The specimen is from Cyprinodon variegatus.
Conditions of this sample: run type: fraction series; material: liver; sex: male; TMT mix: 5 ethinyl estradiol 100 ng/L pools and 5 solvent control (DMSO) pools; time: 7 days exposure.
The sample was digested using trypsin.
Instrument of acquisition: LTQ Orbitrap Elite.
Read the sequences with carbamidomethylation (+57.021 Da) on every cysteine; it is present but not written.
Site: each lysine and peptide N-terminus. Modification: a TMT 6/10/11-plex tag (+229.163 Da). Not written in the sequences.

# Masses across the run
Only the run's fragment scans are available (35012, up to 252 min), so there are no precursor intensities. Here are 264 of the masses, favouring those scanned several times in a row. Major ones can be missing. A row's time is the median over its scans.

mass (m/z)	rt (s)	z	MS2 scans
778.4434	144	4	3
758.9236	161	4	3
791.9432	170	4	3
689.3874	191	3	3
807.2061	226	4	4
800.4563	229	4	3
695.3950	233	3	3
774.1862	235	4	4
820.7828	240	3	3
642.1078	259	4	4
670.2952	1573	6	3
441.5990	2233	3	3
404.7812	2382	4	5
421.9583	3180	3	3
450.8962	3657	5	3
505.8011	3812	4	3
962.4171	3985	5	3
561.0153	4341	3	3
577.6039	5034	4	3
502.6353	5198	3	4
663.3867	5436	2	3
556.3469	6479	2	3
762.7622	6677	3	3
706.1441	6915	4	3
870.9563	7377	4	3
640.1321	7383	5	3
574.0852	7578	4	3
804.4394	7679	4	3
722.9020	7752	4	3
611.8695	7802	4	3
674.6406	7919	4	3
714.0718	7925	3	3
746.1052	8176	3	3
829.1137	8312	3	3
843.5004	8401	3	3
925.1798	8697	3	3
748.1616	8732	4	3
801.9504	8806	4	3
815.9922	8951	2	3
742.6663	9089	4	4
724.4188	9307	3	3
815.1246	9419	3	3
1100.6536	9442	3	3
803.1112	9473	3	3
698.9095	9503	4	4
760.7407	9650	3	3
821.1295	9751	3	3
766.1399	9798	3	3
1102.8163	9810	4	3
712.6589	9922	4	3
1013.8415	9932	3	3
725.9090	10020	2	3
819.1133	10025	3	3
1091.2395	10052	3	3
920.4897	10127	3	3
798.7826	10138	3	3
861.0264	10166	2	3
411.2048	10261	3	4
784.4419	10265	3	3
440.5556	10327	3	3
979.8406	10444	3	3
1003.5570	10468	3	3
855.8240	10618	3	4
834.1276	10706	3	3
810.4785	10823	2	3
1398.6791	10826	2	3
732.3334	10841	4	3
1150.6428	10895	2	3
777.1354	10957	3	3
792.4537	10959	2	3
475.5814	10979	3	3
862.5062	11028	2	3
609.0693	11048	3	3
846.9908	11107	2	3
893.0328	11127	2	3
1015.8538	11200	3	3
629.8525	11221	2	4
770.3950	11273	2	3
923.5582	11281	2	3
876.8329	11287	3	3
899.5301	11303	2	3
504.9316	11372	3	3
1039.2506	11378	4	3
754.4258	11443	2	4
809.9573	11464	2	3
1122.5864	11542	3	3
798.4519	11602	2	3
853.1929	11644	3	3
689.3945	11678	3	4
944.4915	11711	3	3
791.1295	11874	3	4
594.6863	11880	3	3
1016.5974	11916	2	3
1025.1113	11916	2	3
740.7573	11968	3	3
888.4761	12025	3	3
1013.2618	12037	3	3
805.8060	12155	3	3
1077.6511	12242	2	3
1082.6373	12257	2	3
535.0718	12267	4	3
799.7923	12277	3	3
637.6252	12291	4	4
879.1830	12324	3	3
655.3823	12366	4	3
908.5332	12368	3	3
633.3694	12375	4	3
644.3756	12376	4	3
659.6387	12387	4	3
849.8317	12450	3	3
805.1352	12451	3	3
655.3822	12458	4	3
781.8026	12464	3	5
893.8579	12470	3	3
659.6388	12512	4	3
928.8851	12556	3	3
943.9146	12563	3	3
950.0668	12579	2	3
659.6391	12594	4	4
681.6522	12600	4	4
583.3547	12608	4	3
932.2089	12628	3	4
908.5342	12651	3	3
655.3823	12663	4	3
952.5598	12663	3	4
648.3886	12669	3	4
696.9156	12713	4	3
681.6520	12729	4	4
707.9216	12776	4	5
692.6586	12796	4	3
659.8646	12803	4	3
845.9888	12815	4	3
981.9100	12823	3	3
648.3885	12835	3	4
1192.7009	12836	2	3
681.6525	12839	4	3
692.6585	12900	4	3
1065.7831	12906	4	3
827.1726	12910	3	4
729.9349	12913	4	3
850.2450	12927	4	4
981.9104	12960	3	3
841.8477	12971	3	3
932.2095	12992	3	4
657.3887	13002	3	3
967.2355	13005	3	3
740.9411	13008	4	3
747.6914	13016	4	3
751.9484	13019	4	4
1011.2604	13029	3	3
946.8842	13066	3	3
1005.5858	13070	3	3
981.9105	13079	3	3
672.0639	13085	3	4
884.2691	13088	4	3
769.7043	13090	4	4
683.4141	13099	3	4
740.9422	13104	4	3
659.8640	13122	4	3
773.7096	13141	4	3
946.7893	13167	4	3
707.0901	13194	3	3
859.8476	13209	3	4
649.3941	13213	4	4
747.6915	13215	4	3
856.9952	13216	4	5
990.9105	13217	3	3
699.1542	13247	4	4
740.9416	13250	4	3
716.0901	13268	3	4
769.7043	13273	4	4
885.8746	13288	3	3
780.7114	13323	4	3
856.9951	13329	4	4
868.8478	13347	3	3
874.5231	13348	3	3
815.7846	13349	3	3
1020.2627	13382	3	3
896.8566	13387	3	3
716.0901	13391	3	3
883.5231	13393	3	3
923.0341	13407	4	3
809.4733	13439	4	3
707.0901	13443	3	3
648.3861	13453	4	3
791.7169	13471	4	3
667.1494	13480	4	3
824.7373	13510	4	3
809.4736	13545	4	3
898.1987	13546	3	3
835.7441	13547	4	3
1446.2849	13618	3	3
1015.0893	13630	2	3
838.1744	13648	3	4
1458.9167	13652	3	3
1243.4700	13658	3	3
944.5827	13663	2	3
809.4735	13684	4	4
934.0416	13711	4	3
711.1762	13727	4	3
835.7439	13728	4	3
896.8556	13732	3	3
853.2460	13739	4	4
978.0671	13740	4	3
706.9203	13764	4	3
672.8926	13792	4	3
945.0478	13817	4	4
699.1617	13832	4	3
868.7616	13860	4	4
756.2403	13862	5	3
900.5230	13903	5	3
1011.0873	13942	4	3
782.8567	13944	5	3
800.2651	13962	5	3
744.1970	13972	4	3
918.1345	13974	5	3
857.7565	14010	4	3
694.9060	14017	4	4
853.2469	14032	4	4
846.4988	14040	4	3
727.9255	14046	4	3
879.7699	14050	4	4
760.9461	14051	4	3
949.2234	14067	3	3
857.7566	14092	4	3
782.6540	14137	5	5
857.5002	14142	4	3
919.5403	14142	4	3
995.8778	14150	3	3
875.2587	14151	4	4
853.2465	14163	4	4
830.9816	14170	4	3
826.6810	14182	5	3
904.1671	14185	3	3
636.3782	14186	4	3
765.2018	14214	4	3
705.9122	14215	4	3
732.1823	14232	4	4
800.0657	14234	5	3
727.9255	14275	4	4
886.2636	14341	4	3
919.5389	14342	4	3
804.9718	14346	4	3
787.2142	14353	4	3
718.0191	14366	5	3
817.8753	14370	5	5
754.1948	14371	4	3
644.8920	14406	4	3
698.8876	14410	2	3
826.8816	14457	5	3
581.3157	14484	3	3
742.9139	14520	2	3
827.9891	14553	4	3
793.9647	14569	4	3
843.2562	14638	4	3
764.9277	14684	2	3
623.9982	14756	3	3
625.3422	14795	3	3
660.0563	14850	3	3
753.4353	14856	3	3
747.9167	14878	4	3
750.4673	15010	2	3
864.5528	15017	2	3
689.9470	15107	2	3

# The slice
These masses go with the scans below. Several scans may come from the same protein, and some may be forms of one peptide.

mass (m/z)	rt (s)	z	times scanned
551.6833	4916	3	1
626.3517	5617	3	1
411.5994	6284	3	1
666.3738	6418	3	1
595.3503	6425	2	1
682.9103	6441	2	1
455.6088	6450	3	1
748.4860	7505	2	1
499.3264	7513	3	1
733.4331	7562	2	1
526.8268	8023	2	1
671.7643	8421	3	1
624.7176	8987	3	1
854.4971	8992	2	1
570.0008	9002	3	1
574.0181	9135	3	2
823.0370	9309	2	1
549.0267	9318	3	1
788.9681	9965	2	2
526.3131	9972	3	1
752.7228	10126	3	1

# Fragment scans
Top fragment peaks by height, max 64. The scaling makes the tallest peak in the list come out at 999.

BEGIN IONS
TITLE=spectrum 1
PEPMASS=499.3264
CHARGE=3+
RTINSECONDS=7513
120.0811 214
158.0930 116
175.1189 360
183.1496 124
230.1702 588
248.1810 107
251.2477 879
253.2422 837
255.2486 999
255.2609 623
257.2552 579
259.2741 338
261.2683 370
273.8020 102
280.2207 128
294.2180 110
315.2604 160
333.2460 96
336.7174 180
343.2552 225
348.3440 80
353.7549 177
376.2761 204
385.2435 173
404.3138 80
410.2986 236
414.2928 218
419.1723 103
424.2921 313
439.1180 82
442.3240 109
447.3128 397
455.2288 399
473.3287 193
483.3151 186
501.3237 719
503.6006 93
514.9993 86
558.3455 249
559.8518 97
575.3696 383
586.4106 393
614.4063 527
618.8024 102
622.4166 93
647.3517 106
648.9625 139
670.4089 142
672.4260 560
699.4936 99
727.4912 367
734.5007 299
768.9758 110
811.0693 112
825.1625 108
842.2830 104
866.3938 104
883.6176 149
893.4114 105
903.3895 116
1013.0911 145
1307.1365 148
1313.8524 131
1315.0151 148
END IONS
Rank 1: IASLLPPQAK - 0.99
Protein: catechol O-methyltransferase (A0A3Q2G899)
Interpreted peaks: 230.17 whole tag, 315.26 a1, 336.72 y4 2+, 343.26 b1, 376.28 y1, 385.24 y5 2+, 414.29 b2, 447.31 y2, 473.33 a3, 483.32 b3-H2O, 501.32 b3, 558.35 y3-NH3, 575.37 y3, 586.41 a4, 614.41 b4, 672.43 y4, 699.49 a5, 727.49 b5

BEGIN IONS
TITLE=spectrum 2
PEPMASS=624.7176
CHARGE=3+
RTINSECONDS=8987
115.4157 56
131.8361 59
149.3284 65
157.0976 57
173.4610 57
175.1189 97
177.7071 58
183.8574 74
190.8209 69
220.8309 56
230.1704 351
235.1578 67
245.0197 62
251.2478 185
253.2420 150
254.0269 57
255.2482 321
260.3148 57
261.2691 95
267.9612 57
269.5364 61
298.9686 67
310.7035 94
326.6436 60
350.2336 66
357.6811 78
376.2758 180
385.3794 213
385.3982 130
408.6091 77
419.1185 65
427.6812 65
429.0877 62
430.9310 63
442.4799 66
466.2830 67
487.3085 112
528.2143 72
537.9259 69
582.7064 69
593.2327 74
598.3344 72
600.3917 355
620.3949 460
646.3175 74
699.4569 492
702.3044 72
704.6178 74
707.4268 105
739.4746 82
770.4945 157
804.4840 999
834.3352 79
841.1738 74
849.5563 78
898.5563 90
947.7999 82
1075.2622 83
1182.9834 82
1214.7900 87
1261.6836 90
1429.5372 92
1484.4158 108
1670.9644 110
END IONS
Rank 1: ISGLVAAGAVPSPFK - 0.99
Protein: Serine hydroxymethyltransferase (A0A3Q2C8F6)
Interpreted peaks: 230.17 whole tag, 310.70 y3 2+, 376.28 y1, 487.31 b3, 600.39 b4, 620.39 y3, 699.46 b5, 707.43 y4, 770.49 b6, 804.48 y5, 898.56 b8

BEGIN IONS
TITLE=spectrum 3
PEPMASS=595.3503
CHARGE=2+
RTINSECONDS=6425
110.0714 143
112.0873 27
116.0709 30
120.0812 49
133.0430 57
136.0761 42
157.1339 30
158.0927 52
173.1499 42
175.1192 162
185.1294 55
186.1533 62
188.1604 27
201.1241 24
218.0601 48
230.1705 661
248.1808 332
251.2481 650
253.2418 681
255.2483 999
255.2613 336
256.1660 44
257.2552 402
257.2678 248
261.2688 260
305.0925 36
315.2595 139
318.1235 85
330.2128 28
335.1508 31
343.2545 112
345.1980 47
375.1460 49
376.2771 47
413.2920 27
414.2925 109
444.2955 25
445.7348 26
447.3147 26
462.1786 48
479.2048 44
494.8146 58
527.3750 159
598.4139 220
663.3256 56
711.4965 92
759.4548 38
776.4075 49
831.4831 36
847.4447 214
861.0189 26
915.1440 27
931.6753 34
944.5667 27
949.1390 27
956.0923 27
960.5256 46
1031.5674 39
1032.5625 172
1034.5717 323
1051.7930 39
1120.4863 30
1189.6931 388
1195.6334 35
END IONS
Rank 1: LAINVSGMR - 0.55
Protein: Potassium voltage-gated channel subfamily A member 1-like (A0A3Q2E984), if the peptide is right
Interpreted peaks: 112.09 imm R-NH3, 158.09 y1-NH3, 175.12 y1, 230.17 whole tag, 315.26 a1, 343.25 b1, 414.29 b2, 527.38 b3, 663.33 y6, 776.41 y7, 847.44 y8, 1189.69 prec

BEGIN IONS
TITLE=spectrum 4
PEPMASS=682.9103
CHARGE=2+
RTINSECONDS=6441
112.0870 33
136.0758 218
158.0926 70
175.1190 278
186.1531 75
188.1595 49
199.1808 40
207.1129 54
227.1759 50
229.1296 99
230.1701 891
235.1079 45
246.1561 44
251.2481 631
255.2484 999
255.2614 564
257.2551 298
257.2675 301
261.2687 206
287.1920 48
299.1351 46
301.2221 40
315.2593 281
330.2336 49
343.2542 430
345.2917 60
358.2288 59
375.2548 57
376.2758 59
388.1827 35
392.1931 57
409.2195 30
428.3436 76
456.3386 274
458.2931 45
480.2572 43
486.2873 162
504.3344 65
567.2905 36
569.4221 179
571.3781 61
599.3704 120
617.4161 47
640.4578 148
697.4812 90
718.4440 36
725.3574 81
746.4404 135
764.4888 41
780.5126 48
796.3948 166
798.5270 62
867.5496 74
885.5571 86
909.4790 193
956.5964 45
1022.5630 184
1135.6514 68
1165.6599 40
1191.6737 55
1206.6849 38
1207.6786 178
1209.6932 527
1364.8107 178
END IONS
Rank 1: LIIAGTSAYAR - 0.99
Protein: Serine hydroxymethyltransferase (A0A3Q2C8F6)
Interpreted peaks: 112.09 imm R-NH3, 136.08 imm Y, 158.09 y1-NH3, 175.12 y1, 229.13 y2-NH3, 230.17 whole tag, 246.16 y2, 315.26 a1, 343.25 b1, 392.19 y3-NH3, 409.22 y3, 428.34 a2, 456.34 b2, 480.26 y4, 567.29 y5, 569.42 b3, 640.46 b4, 697.48 b5, 725.36 y7, 780.51 b6-H2O, 796.39 y8, 798.53 b6, 867.55 b7-H2O, 885.56 b7, 909.48 y9, 956.60 b8, 1022.56 y10, 1364.81 prec
Likely co-fragmented peptide: GAQLFIQK, charge 2, m/z 681.93; its peaks: 358.23 b2, 376.28 y1, 486.29 b3, 504.33 y2, 599.37 b4, 617.42 y3, 746.44 b5, 764.49 y4

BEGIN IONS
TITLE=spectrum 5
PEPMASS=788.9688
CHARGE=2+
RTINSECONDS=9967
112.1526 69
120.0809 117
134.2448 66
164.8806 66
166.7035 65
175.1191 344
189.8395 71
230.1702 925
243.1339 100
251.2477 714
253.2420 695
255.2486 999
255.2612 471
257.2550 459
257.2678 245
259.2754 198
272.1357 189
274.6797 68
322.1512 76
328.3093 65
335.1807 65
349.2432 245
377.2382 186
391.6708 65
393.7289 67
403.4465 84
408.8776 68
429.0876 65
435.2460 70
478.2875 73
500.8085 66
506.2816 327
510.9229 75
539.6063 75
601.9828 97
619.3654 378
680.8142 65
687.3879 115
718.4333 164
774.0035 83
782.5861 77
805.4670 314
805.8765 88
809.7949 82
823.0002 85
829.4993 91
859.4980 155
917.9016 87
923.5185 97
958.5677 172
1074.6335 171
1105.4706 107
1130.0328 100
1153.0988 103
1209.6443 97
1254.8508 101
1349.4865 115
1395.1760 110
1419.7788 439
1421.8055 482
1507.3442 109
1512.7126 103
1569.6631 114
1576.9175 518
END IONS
Rank 1: FEIVSLVGTLNR - 0.99
Protein: Bifunctional protein GlmU-like (A0A3Q2DBF6)
Interpreted peaks: 120.08 imm F, 175.12 y1, 230.17 whole tag, 272.14 y2-NH3, 349.24 a1, 377.24 b1, 478.29 a2, 506.28 b2, 619.37 b3, 718.43 b4, 805.47 b5, 859.50 y8, 958.57 y9, 1074.63 b8, 1576.92 prec

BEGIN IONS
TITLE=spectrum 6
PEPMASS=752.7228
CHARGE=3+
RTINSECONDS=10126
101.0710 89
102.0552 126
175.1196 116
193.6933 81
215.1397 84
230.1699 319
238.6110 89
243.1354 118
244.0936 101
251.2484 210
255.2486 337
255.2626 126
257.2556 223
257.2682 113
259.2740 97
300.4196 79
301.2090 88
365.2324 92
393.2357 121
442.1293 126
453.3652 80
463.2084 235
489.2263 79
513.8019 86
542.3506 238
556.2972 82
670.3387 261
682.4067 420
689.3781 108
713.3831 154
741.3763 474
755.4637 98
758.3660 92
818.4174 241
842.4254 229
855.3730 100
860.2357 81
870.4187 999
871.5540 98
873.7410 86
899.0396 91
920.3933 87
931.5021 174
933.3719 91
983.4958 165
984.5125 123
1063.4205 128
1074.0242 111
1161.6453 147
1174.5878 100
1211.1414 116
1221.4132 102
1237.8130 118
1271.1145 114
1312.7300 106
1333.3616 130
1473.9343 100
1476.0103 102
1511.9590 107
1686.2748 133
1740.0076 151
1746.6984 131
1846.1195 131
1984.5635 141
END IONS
Rank 1: YYGGAEIVDQIELLCQR - 0.99
Protein: Serine hydroxymethyltransferase (A0A3Q2C8F6)
Interpreted peaks: 101.07 imm Q, 102.06 imm E, 175.12 y1, 230.17 whole tag, 393.24 b1, 463.21 y3, 556.30 b2, 670.34 b4, 689.38 y5, 713.38 a5, 741.38 b5, 818.42 y6, 842.43 y15-NH3 2+, 870.42 b6, 931.50 y7, 983.50 b7, 1174.59 y9

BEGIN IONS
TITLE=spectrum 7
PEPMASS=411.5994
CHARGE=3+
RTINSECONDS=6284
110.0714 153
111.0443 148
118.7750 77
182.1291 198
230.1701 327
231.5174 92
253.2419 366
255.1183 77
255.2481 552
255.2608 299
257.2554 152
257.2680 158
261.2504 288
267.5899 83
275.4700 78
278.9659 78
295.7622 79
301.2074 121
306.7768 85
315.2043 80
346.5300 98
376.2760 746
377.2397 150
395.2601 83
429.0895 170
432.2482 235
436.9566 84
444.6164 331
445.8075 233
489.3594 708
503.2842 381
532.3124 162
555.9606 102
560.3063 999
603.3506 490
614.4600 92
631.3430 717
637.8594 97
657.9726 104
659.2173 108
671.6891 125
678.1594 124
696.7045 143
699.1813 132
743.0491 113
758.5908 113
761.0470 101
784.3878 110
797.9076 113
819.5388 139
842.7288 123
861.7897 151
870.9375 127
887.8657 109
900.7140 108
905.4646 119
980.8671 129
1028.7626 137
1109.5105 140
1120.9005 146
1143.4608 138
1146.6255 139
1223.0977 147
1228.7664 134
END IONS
Rank 1: AMAGALLK - 0.95
Protein: Serine hydroxymethyltransferase (A0A3Q2C8F6)
Interpreted peaks: 230.17 whole tag, 301.21 b1, 376.28 y1, 432.25 b2, 489.36 y2, 503.28 b3, 532.31 a4, 560.31 b4, 603.35 a5, 631.34 b5

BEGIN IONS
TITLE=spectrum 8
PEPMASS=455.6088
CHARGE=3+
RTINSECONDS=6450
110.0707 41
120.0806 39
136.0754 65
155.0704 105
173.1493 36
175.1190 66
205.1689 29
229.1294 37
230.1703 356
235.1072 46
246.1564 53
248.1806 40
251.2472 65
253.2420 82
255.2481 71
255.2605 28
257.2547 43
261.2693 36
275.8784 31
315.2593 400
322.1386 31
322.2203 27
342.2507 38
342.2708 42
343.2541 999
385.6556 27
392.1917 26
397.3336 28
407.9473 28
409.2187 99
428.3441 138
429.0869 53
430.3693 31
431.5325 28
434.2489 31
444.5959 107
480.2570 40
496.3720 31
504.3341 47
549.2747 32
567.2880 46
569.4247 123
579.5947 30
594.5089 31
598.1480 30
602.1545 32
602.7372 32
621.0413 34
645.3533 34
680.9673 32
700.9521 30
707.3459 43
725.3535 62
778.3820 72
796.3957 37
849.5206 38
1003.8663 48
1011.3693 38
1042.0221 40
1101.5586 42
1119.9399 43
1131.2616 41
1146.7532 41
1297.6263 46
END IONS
The same neutral mass as scan 4, at another charge and at about the same time. The peaks in common include that scan's b3, y1, y2, y3, y4, y5, y7 and y8.
Rank 1: LIIAGTSAYAR - 0.99
Protein: Serine hydroxymethyltransferase (A0A3Q2C8F6)
Interpreted peaks: 136.08 imm Y, 175.12 y1, 229.13 y2-NH3, 230.17 whole tag, 235.11 int(AY), 246.16 y2, 315.26 a1, 322.14 int(SAY), 343.25 b1, 392.19 y3-NH3, 409.22 y3, 428.34 a2, 480.26 y4, 549.27 y5-H2O, 567.29 y5, 569.42 b3, 707.35 y7-H2O, 725.35 y7, 778.38 y8-H2O, 796.40 y8

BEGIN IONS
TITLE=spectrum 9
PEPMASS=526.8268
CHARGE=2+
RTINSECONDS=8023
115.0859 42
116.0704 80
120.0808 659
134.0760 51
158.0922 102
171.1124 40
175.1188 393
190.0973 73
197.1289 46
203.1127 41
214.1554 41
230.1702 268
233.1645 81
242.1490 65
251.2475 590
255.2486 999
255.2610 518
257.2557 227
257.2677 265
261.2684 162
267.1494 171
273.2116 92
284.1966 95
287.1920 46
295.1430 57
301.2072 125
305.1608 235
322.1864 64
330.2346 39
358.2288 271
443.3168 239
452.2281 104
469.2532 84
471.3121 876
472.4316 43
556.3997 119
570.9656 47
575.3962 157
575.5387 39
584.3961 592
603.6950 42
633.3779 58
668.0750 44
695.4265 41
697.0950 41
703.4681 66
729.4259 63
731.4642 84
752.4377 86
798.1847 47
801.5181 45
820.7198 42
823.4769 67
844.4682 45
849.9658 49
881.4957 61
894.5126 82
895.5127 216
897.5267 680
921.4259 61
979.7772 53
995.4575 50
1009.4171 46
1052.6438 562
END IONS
Rank 1: AGLIFFR - 0.99
Protein: Serine hydroxymethyltransferase (A0A3Q2C8F6)
Interpreted peaks: 120.08 imm F, 158.09 y1-NH3, 175.12 y1, 230.17 whole tag, 273.21 a1, 284.20 int(GLI), 301.21 b1, 305.16 y2-NH3, 322.19 y2, 330.23 a2, 358.23 b2, 443.32 a3, 452.23 y3-NH3, 469.25 y3, 471.31 b3, 556.40 a4, 584.40 b4, 695.43 y5, 703.47 a5, 731.46 b5, 752.44 y6, 1052.64 prec

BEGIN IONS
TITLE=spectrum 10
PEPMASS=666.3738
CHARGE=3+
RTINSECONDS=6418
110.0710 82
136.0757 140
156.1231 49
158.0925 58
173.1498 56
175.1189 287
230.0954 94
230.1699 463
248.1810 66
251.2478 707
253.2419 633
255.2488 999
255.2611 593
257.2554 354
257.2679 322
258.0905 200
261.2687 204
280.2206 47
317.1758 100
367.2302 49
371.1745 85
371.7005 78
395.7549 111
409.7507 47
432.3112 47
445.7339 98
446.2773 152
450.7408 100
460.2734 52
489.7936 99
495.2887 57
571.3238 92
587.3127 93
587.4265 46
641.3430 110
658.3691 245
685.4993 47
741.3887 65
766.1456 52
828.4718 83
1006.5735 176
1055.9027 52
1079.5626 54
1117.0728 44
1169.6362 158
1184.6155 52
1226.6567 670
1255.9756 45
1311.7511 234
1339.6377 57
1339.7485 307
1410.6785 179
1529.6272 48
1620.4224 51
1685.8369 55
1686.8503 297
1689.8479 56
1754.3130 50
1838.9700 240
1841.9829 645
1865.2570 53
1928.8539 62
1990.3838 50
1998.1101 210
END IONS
Rank 1: KACTSYGLPCILR - 0.99
Protein: PurE domain-containing protein (A0A3Q2CUQ0)
Interpreted peaks: 136.08 imm Y, 158.09 y1-NH3, 175.12 y1, 230.17 whole tag, 371.17 int(LPC), 409.75 b3 2+, 460.27 b4 2+, 587.43 b1, 641.34 y5-NH3, 658.37 y5, 828.47 y7, 1006.57 b5, 1169.64 b6, 1226.66 b7, 1311.75 a8, 1339.64 y11, 1339.75 b8, 1410.68 y12

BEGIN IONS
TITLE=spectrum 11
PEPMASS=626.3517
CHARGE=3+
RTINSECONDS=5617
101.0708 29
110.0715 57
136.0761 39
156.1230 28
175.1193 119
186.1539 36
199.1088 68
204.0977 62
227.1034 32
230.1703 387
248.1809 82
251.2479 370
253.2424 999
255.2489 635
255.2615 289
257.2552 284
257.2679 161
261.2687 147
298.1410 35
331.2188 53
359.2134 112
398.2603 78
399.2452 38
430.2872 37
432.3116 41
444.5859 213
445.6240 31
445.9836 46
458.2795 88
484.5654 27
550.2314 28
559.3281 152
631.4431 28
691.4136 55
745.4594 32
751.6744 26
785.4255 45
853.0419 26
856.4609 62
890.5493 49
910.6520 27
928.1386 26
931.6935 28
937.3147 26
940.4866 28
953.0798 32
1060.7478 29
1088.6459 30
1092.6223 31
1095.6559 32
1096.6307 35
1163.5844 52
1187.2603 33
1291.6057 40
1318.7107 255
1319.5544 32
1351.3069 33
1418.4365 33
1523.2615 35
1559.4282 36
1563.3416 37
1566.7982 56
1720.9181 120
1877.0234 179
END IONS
Rank 1: EVTPEAMQMVKR - 0.99
Protein: PurE domain-containing protein (A0A3Q2CUQ0)
Interpreted peaks: 101.07 imm Q, 175.12 y1, 230.17 whole tag, 331.22 a1, 359.21 b1, 430.29 a2, 458.28 b2, 559.33 b3, 631.44 y3, 745.46 y4-NH3, 785.43 b5, 856.46 b6, 890.55 y5, 1092.62 y7, 1318.71 y9

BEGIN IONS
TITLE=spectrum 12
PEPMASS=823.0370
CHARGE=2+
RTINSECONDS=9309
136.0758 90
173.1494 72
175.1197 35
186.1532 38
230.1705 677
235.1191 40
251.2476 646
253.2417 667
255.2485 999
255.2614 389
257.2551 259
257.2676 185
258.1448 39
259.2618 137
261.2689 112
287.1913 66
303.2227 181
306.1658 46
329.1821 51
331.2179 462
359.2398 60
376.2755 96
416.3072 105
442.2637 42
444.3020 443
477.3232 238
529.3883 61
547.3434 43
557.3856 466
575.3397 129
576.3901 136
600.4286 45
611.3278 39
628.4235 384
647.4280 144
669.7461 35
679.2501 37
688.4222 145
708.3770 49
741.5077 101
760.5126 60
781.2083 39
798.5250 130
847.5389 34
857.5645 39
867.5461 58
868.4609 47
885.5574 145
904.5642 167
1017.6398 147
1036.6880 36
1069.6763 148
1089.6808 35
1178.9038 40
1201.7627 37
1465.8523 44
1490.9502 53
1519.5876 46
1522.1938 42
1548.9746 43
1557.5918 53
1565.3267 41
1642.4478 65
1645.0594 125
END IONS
Rank 1: TLLALGSLAVTK - 0.99
Protein: Transgelin (A0A3Q2DJT9)
Interpreted peaks: 230.17 whole tag, 258.14 int(LGS), 303.22 a1, 329.18 int(ALGS), 331.22 b1, 376.28 y1, 416.31 a2, 444.30 b2, 477.32 y2, 529.39 a3, 557.39 b3, 576.39 y3, 600.43 a4, 628.42 b4, 647.43 y4, 741.51 b5, 760.51 y5, 798.53 b6, 847.54 y6, 857.56 a7, 867.55 b7-H2O, 885.56 b7, 904.56 y7, 1017.64 y8, 1069.68 b9, 1201.76 y10, 1645.06 prec

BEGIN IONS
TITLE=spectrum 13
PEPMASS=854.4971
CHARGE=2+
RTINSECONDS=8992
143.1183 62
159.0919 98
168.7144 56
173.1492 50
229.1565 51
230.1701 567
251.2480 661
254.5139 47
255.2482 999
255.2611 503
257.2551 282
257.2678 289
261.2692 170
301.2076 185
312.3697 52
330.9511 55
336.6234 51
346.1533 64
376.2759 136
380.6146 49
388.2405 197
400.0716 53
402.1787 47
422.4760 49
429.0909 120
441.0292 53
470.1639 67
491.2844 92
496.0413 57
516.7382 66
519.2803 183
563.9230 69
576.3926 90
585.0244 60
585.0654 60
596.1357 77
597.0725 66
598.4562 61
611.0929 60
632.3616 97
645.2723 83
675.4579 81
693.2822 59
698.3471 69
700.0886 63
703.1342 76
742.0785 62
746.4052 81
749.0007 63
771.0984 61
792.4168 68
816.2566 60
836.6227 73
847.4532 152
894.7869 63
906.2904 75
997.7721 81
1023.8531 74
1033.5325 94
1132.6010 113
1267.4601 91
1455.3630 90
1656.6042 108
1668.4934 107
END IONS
Rank 1: ASMLNTWVSLK - 0.99
Protein: PurE domain-containing protein (A0A3Q2CUQ0)
Interpreted peaks: 159.09 imm W, 230.17 whole tag, 301.21 b1, 376.28 y1, 388.24 b2, 402.18 int(NTW), 491.28 a3, 519.28 b3, 576.39 y3, 632.36 b4, 675.46 y4, 746.41 b5, 847.45 b6, 1033.53 b7, 1132.60 b8

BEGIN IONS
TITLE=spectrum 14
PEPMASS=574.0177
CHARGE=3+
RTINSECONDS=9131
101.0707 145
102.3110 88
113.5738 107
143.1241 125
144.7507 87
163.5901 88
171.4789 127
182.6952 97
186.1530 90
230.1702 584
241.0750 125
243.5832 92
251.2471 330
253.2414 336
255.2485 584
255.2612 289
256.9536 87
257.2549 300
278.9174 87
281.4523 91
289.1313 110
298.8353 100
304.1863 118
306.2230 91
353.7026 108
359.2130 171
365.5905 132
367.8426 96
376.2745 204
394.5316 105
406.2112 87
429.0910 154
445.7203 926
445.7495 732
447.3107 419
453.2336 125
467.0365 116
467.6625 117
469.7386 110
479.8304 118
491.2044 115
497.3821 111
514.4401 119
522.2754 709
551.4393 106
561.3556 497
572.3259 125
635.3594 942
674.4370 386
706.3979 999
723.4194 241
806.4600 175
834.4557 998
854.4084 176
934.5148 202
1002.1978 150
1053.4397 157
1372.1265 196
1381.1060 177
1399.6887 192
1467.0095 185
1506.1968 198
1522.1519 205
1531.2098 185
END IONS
Rank 1: EYIAQVLLNAK - 0.99
Protein: Serine hydroxymethyltransferase (A0A3Q2C8F6)
Interpreted peaks: 101.07 imm Q, 230.17 whole tag, 359.21 b1, 376.27 y1, 447.31 y2, 522.28 b2, 561.36 y3, 635.36 b3, 674.44 y4, 706.40 b4, 806.46 a5, 834.46 b5

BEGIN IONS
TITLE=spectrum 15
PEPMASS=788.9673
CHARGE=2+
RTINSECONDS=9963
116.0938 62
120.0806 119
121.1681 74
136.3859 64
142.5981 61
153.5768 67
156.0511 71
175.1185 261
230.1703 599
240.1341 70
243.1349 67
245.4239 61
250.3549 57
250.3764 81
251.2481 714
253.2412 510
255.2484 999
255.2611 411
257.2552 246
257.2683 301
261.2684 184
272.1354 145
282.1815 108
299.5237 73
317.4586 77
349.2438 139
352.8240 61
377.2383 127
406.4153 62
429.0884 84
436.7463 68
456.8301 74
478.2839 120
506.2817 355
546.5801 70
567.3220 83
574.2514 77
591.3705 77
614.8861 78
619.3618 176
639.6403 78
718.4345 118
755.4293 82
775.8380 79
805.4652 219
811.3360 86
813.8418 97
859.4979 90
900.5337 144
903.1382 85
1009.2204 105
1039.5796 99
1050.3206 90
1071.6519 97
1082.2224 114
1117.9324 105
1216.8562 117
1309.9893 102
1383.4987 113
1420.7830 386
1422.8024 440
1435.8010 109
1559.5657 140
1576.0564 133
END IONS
The same precursor as scan 5 and at about the same time. Recurring here: that scan's b1, b2, b3, b4, b5, y1 and y8.
Rank 1: FEIVSLVGTLNR - 0.99
Protein: Bifunctional protein GlmU-like (A0A3Q2DBF6)
Interpreted peaks: 120.08 imm F, 175.12 y1, 230.17 whole tag, 272.14 y2-NH3, 349.24 a1, 377.24 b1, 478.28 a2, 506.28 b2, 591.37 a3, 619.36 b3, 718.43 b4, 805.47 b5, 859.50 y8, 900.53 b6-H2O, 1071.65 y10

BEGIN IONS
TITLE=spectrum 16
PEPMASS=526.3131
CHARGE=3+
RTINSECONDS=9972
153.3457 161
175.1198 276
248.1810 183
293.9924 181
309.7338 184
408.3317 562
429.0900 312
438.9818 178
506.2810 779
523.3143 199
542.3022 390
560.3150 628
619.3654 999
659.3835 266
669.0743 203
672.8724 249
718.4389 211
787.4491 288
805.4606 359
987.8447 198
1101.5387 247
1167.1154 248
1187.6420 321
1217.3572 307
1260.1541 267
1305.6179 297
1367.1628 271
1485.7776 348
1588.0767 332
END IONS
The same neutral mass as scan 15, at another charge and at about the same time. Shared peaks include scan 15's b2, b3, b4, b5 and y1.
Rank 1: FEIVSLVGTLNR - 0.99
Protein: Bifunctional protein GlmU-like (A0A3Q2DBF6)
Interpreted peaks: 175.12 y1, 506.28 b2, 542.30 y5-H2O, 560.32 y5, 619.37 b3, 659.38 y6, 718.44 b4, 787.45 b5-H2O, 805.46 b5

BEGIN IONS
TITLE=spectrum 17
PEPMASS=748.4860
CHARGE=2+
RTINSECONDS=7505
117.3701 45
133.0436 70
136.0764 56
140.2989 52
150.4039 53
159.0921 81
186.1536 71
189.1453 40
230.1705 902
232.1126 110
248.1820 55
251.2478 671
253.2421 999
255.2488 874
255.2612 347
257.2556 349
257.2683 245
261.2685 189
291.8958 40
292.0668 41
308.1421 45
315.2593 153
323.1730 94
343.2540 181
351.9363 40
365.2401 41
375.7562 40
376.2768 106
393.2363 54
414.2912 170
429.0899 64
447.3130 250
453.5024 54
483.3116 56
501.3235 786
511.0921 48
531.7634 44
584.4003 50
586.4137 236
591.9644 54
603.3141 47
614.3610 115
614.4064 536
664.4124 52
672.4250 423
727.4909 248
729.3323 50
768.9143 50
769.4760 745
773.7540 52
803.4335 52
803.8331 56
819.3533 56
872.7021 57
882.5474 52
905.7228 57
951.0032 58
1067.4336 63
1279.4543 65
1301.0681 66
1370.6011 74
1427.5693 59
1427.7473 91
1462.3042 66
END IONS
The same neutral mass as scan 1, in a different charge state and at about the same time. Recurring here: that scan's b1, b2, b3, b4, b5, y1, y2 and y4.
Rank 1: IASLLPPQAK - 0.99
Protein: catechol O-methyltransferase (A0A3Q2G899)
Interpreted peaks: 230.17 whole tag, 315.26 a1, 323.17 int(PPQ), 343.25 b1, 376.28 y1, 414.29 b2, 447.31 y2, 483.31 b3-H2O, 501.32 b3, 586.41 a4, 614.41 b4, 672.43 y4, 727.49 b5, 769.48 y5

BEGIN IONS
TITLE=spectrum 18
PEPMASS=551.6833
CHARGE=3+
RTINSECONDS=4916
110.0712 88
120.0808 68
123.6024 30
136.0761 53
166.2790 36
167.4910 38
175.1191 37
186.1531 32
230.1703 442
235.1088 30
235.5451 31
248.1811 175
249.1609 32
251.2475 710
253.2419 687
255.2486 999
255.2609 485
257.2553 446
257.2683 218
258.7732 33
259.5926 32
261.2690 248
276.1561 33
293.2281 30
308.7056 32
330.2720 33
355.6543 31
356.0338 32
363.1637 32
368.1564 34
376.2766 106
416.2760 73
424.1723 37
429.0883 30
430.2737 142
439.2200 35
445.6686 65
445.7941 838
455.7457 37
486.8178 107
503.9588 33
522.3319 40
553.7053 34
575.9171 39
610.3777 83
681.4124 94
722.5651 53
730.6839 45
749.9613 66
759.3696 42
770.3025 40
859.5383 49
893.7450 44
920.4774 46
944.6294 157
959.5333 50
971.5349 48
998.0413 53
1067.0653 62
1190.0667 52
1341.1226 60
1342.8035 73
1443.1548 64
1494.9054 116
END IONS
Rank 1: KTGNLASFK - 0.45
Protein: Serine hydroxymethyltransferase (A0A3Q2C8F6), if the peptide is right
Interpreted peaks: 120.08 imm F, 230.17 whole tag, 376.28 y1, 430.27 b4 2+, 486.82 b5 2+, 522.33 b6 2+, 610.38 y3, 681.41 y4, 859.54 b4

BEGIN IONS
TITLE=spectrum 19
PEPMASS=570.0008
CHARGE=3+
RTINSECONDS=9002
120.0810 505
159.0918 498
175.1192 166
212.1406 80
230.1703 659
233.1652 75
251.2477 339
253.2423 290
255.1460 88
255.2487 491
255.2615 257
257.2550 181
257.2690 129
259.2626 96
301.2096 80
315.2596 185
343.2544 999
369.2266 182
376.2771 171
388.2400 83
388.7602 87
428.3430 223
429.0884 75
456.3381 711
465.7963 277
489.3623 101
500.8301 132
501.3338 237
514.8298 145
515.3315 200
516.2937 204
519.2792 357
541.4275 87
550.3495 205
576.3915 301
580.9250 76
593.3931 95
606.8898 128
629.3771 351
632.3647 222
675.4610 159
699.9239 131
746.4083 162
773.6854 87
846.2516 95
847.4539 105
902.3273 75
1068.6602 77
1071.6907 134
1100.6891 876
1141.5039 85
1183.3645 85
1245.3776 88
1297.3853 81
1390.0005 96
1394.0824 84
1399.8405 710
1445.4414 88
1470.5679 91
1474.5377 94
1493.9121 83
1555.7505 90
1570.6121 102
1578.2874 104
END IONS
The same neutral mass as scan 13, in a different charge state and at about the same time. Shared peaks include scan 13's b2, b3, b4, b5, b6, y1, y3 and y4.
Rank 1: ASMLNTWVSLK - 0.99
Protein: PurE domain-containing protein (A0A3Q2CUQ0)
Interpreted peaks: 159.09 imm W, 230.17 whole tag, 301.21 b1, 376.28 y1, 388.24 b2, 489.36 y2, 519.28 b3, 576.39 y3, 632.36 b4, 675.46 y4, 746.41 b5, 847.45 b6

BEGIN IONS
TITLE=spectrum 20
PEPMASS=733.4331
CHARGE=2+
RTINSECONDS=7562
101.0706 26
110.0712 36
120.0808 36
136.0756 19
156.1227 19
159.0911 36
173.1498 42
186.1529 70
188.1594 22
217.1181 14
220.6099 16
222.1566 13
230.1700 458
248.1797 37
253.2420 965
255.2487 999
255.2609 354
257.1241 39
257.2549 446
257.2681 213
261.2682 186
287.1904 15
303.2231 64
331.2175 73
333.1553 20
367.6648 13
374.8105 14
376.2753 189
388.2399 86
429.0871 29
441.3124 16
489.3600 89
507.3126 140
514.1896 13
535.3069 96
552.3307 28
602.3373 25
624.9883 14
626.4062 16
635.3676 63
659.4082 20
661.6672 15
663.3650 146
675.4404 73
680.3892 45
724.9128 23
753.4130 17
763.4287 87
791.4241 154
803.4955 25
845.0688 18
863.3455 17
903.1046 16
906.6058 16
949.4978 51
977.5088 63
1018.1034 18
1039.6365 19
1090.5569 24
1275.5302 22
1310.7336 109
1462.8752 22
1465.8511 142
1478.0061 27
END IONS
Rank 1: TGFQQWLK - 0.99
Protein: Transgelin (A0A3Q2DJT9)
Interpreted peaks: 101.07 imm Q, 120.08 imm F, 159.09 imm W, 230.17 whole tag, 303.22 a1, 331.22 b1, 333.16 int(GFQ), 376.28 y1, 388.24 b2, 489.36 y2, 507.31 a3, 535.31 b3, 635.37 a4, 663.37 b4, 675.44 y3, 724.91 prec-NH3 2+, 763.43 a5, 791.42 b5, 803.50 y4, 977.51 b6, 1465.85 prec

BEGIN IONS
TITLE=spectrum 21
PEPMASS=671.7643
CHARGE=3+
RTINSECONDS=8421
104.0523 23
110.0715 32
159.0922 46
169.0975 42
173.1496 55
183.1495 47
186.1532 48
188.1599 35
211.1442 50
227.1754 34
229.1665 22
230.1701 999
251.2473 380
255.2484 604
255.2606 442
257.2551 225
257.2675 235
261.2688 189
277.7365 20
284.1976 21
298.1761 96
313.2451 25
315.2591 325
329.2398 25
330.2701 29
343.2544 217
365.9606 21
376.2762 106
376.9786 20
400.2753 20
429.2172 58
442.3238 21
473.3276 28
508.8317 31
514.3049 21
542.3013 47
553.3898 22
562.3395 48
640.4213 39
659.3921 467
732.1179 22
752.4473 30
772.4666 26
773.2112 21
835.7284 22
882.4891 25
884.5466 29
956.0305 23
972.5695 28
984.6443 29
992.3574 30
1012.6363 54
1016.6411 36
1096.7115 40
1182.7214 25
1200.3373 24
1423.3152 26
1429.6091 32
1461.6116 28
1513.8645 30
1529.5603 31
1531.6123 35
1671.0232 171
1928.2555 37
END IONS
Rank 1: IPLSMLLKPGEK - 0.99
Protein: Splicing factor proline/glutamine-rich (A0A3Q2DCP4)
Interpreted peaks: 104.05 imm M, 230.17 whole tag, 298.18 int(PLS), 315.26 a1, 343.25 b1, 376.28 y1, 429.22 int(PLSM), 508.83 y5 2+, 542.30 int(PLSML), 553.39 b3, 562.34 y3, 640.42 b4, 659.39 y4, 884.55 b6, 1016.64 y5, 1671.02 y11

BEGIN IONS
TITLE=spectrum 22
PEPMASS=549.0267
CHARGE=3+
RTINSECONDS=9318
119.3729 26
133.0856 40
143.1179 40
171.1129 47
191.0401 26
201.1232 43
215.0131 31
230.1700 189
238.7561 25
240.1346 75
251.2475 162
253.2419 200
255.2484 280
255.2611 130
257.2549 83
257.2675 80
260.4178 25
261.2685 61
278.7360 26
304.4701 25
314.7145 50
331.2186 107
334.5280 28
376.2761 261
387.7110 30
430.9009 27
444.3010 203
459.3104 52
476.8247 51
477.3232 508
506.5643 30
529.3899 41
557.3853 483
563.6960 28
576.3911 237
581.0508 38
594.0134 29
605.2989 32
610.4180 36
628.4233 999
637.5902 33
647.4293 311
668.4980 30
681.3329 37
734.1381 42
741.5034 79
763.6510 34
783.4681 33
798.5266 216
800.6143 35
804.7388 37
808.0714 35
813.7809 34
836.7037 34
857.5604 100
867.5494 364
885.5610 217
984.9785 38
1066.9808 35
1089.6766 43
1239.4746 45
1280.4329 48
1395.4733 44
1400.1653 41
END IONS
Same neutral mass as scan 12, in a different charge state and at about the same time. Recurring here: scan 12's b4, b5, b6, b7, y1, y2, y3 and y4.
Rank 1: TLLALGSLAVTK - 0.99
Protein: Transgelin (A0A3Q2DJT9)
Interpreted peaks: 143.12 int(LG-CO), 171.11 int(LG), 201.12 int(SL), 230.17 whole tag, 331.22 b1, 376.28 y1, 444.30 b2, 459.31 y2-H2O, 477.32 y2, 529.39 a3, 557.39 b3, 576.39 y3, 610.42 b4-H2O, 628.42 b4, 647.43 y4, 741.50 b5, 798.53 b6, 857.56 a7, 867.55 b7-H2O, 885.56 b7

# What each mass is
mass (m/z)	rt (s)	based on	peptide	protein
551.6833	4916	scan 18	KTGNLASFK (only a guess)	Serine hydroxymethyltransferase (A0A3Q2C8F6), if the peptide is right
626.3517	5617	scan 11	EVTPEAMQMVKR	PurE domain-containing protein (A0A3Q2CUQ0)
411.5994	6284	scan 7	AMAGALLK	Serine hydroxymethyltransferase (A0A3Q2C8F6)
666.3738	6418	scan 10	KACTSYGLPCILR	PurE domain-containing protein (A0A3Q2CUQ0)
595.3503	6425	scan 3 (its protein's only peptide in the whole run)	LAINVSGMR (uncertain)	Potassium voltage-gated channel subfamily A member 1-like (A0A3Q2E984), if the peptide is right (rests on one peptide)
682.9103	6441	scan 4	LIIAGTSAYAR	Serine hydroxymethyltransferase (A0A3Q2C8F6)
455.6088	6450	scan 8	LIIAGTSAYAR	Serine hydroxymethyltransferase (A0A3Q2C8F6)
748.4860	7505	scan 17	IASLLPPQAK	catechol O-methyltransferase (A0A3Q2G899)
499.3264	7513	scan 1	IASLLPPQAK	catechol O-methyltransferase (A0A3Q2G899)
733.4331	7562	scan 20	TGFQQWLK	Transgelin (A0A3Q2DJT9)
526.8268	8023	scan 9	AGLIFFR	Serine hydroxymethyltransferase (A0A3Q2C8F6)
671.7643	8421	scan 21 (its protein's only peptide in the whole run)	IPLSMLLKPGEK	Splicing factor proline/glutamine-rich (A0A3Q2DCP4) (rests on one peptide)
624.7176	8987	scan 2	ISGLVAAGAVPSPFK	Serine hydroxymethyltransferase (A0A3Q2C8F6)
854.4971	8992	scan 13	ASMLNTWVSLK	PurE domain-containing protein (A0A3Q2CUQ0)
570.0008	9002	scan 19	ASMLNTWVSLK	PurE domain-containing protein (A0A3Q2CUQ0)
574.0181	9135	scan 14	EYIAQVLLNAK	Serine hydroxymethyltransferase (A0A3Q2C8F6)
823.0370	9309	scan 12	TLLALGSLAVTK	Transgelin (A0A3Q2DJT9)
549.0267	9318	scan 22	TLLALGSLAVTK	Transgelin (A0A3Q2DJT9)
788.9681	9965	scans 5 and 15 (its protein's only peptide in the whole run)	FEIVSLVGTLNR	Bifunctional protein GlmU-like (A0A3Q2DBF6) (rests on one peptide)
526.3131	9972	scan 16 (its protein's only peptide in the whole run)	FEIVSLVGTLNR	Bifunctional protein GlmU-like (A0A3Q2DBF6) (rests on one peptide)
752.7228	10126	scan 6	YYGGAEIVDQIELLCQR	Serine hydroxymethyltransferase (A0A3Q2C8F6)

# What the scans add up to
- Scans 2, 4, 6, 7, 8, 9 and 14: 6 peptides of Serine hydroxymethyltransferase (A0A3Q2C8F6). These scans cover residues 133-149, 248-258, 283-297, 315-321 and 376-394 of its 531 residues. Scan 18 may belong here too.
- Scans 10, 11, 13 and 19: 3 peptides of PurE domain-containing protein (A0A3Q2CUQ0). These scans cover residues 838-849, 888-900 and 1006-1016 of its 1027 residues.
- Scans 12, 20 and 22: 2 peptides of Transgelin (A0A3Q2DJT9). These scans cover residues 50-57 and 127-138 of its 201 residues.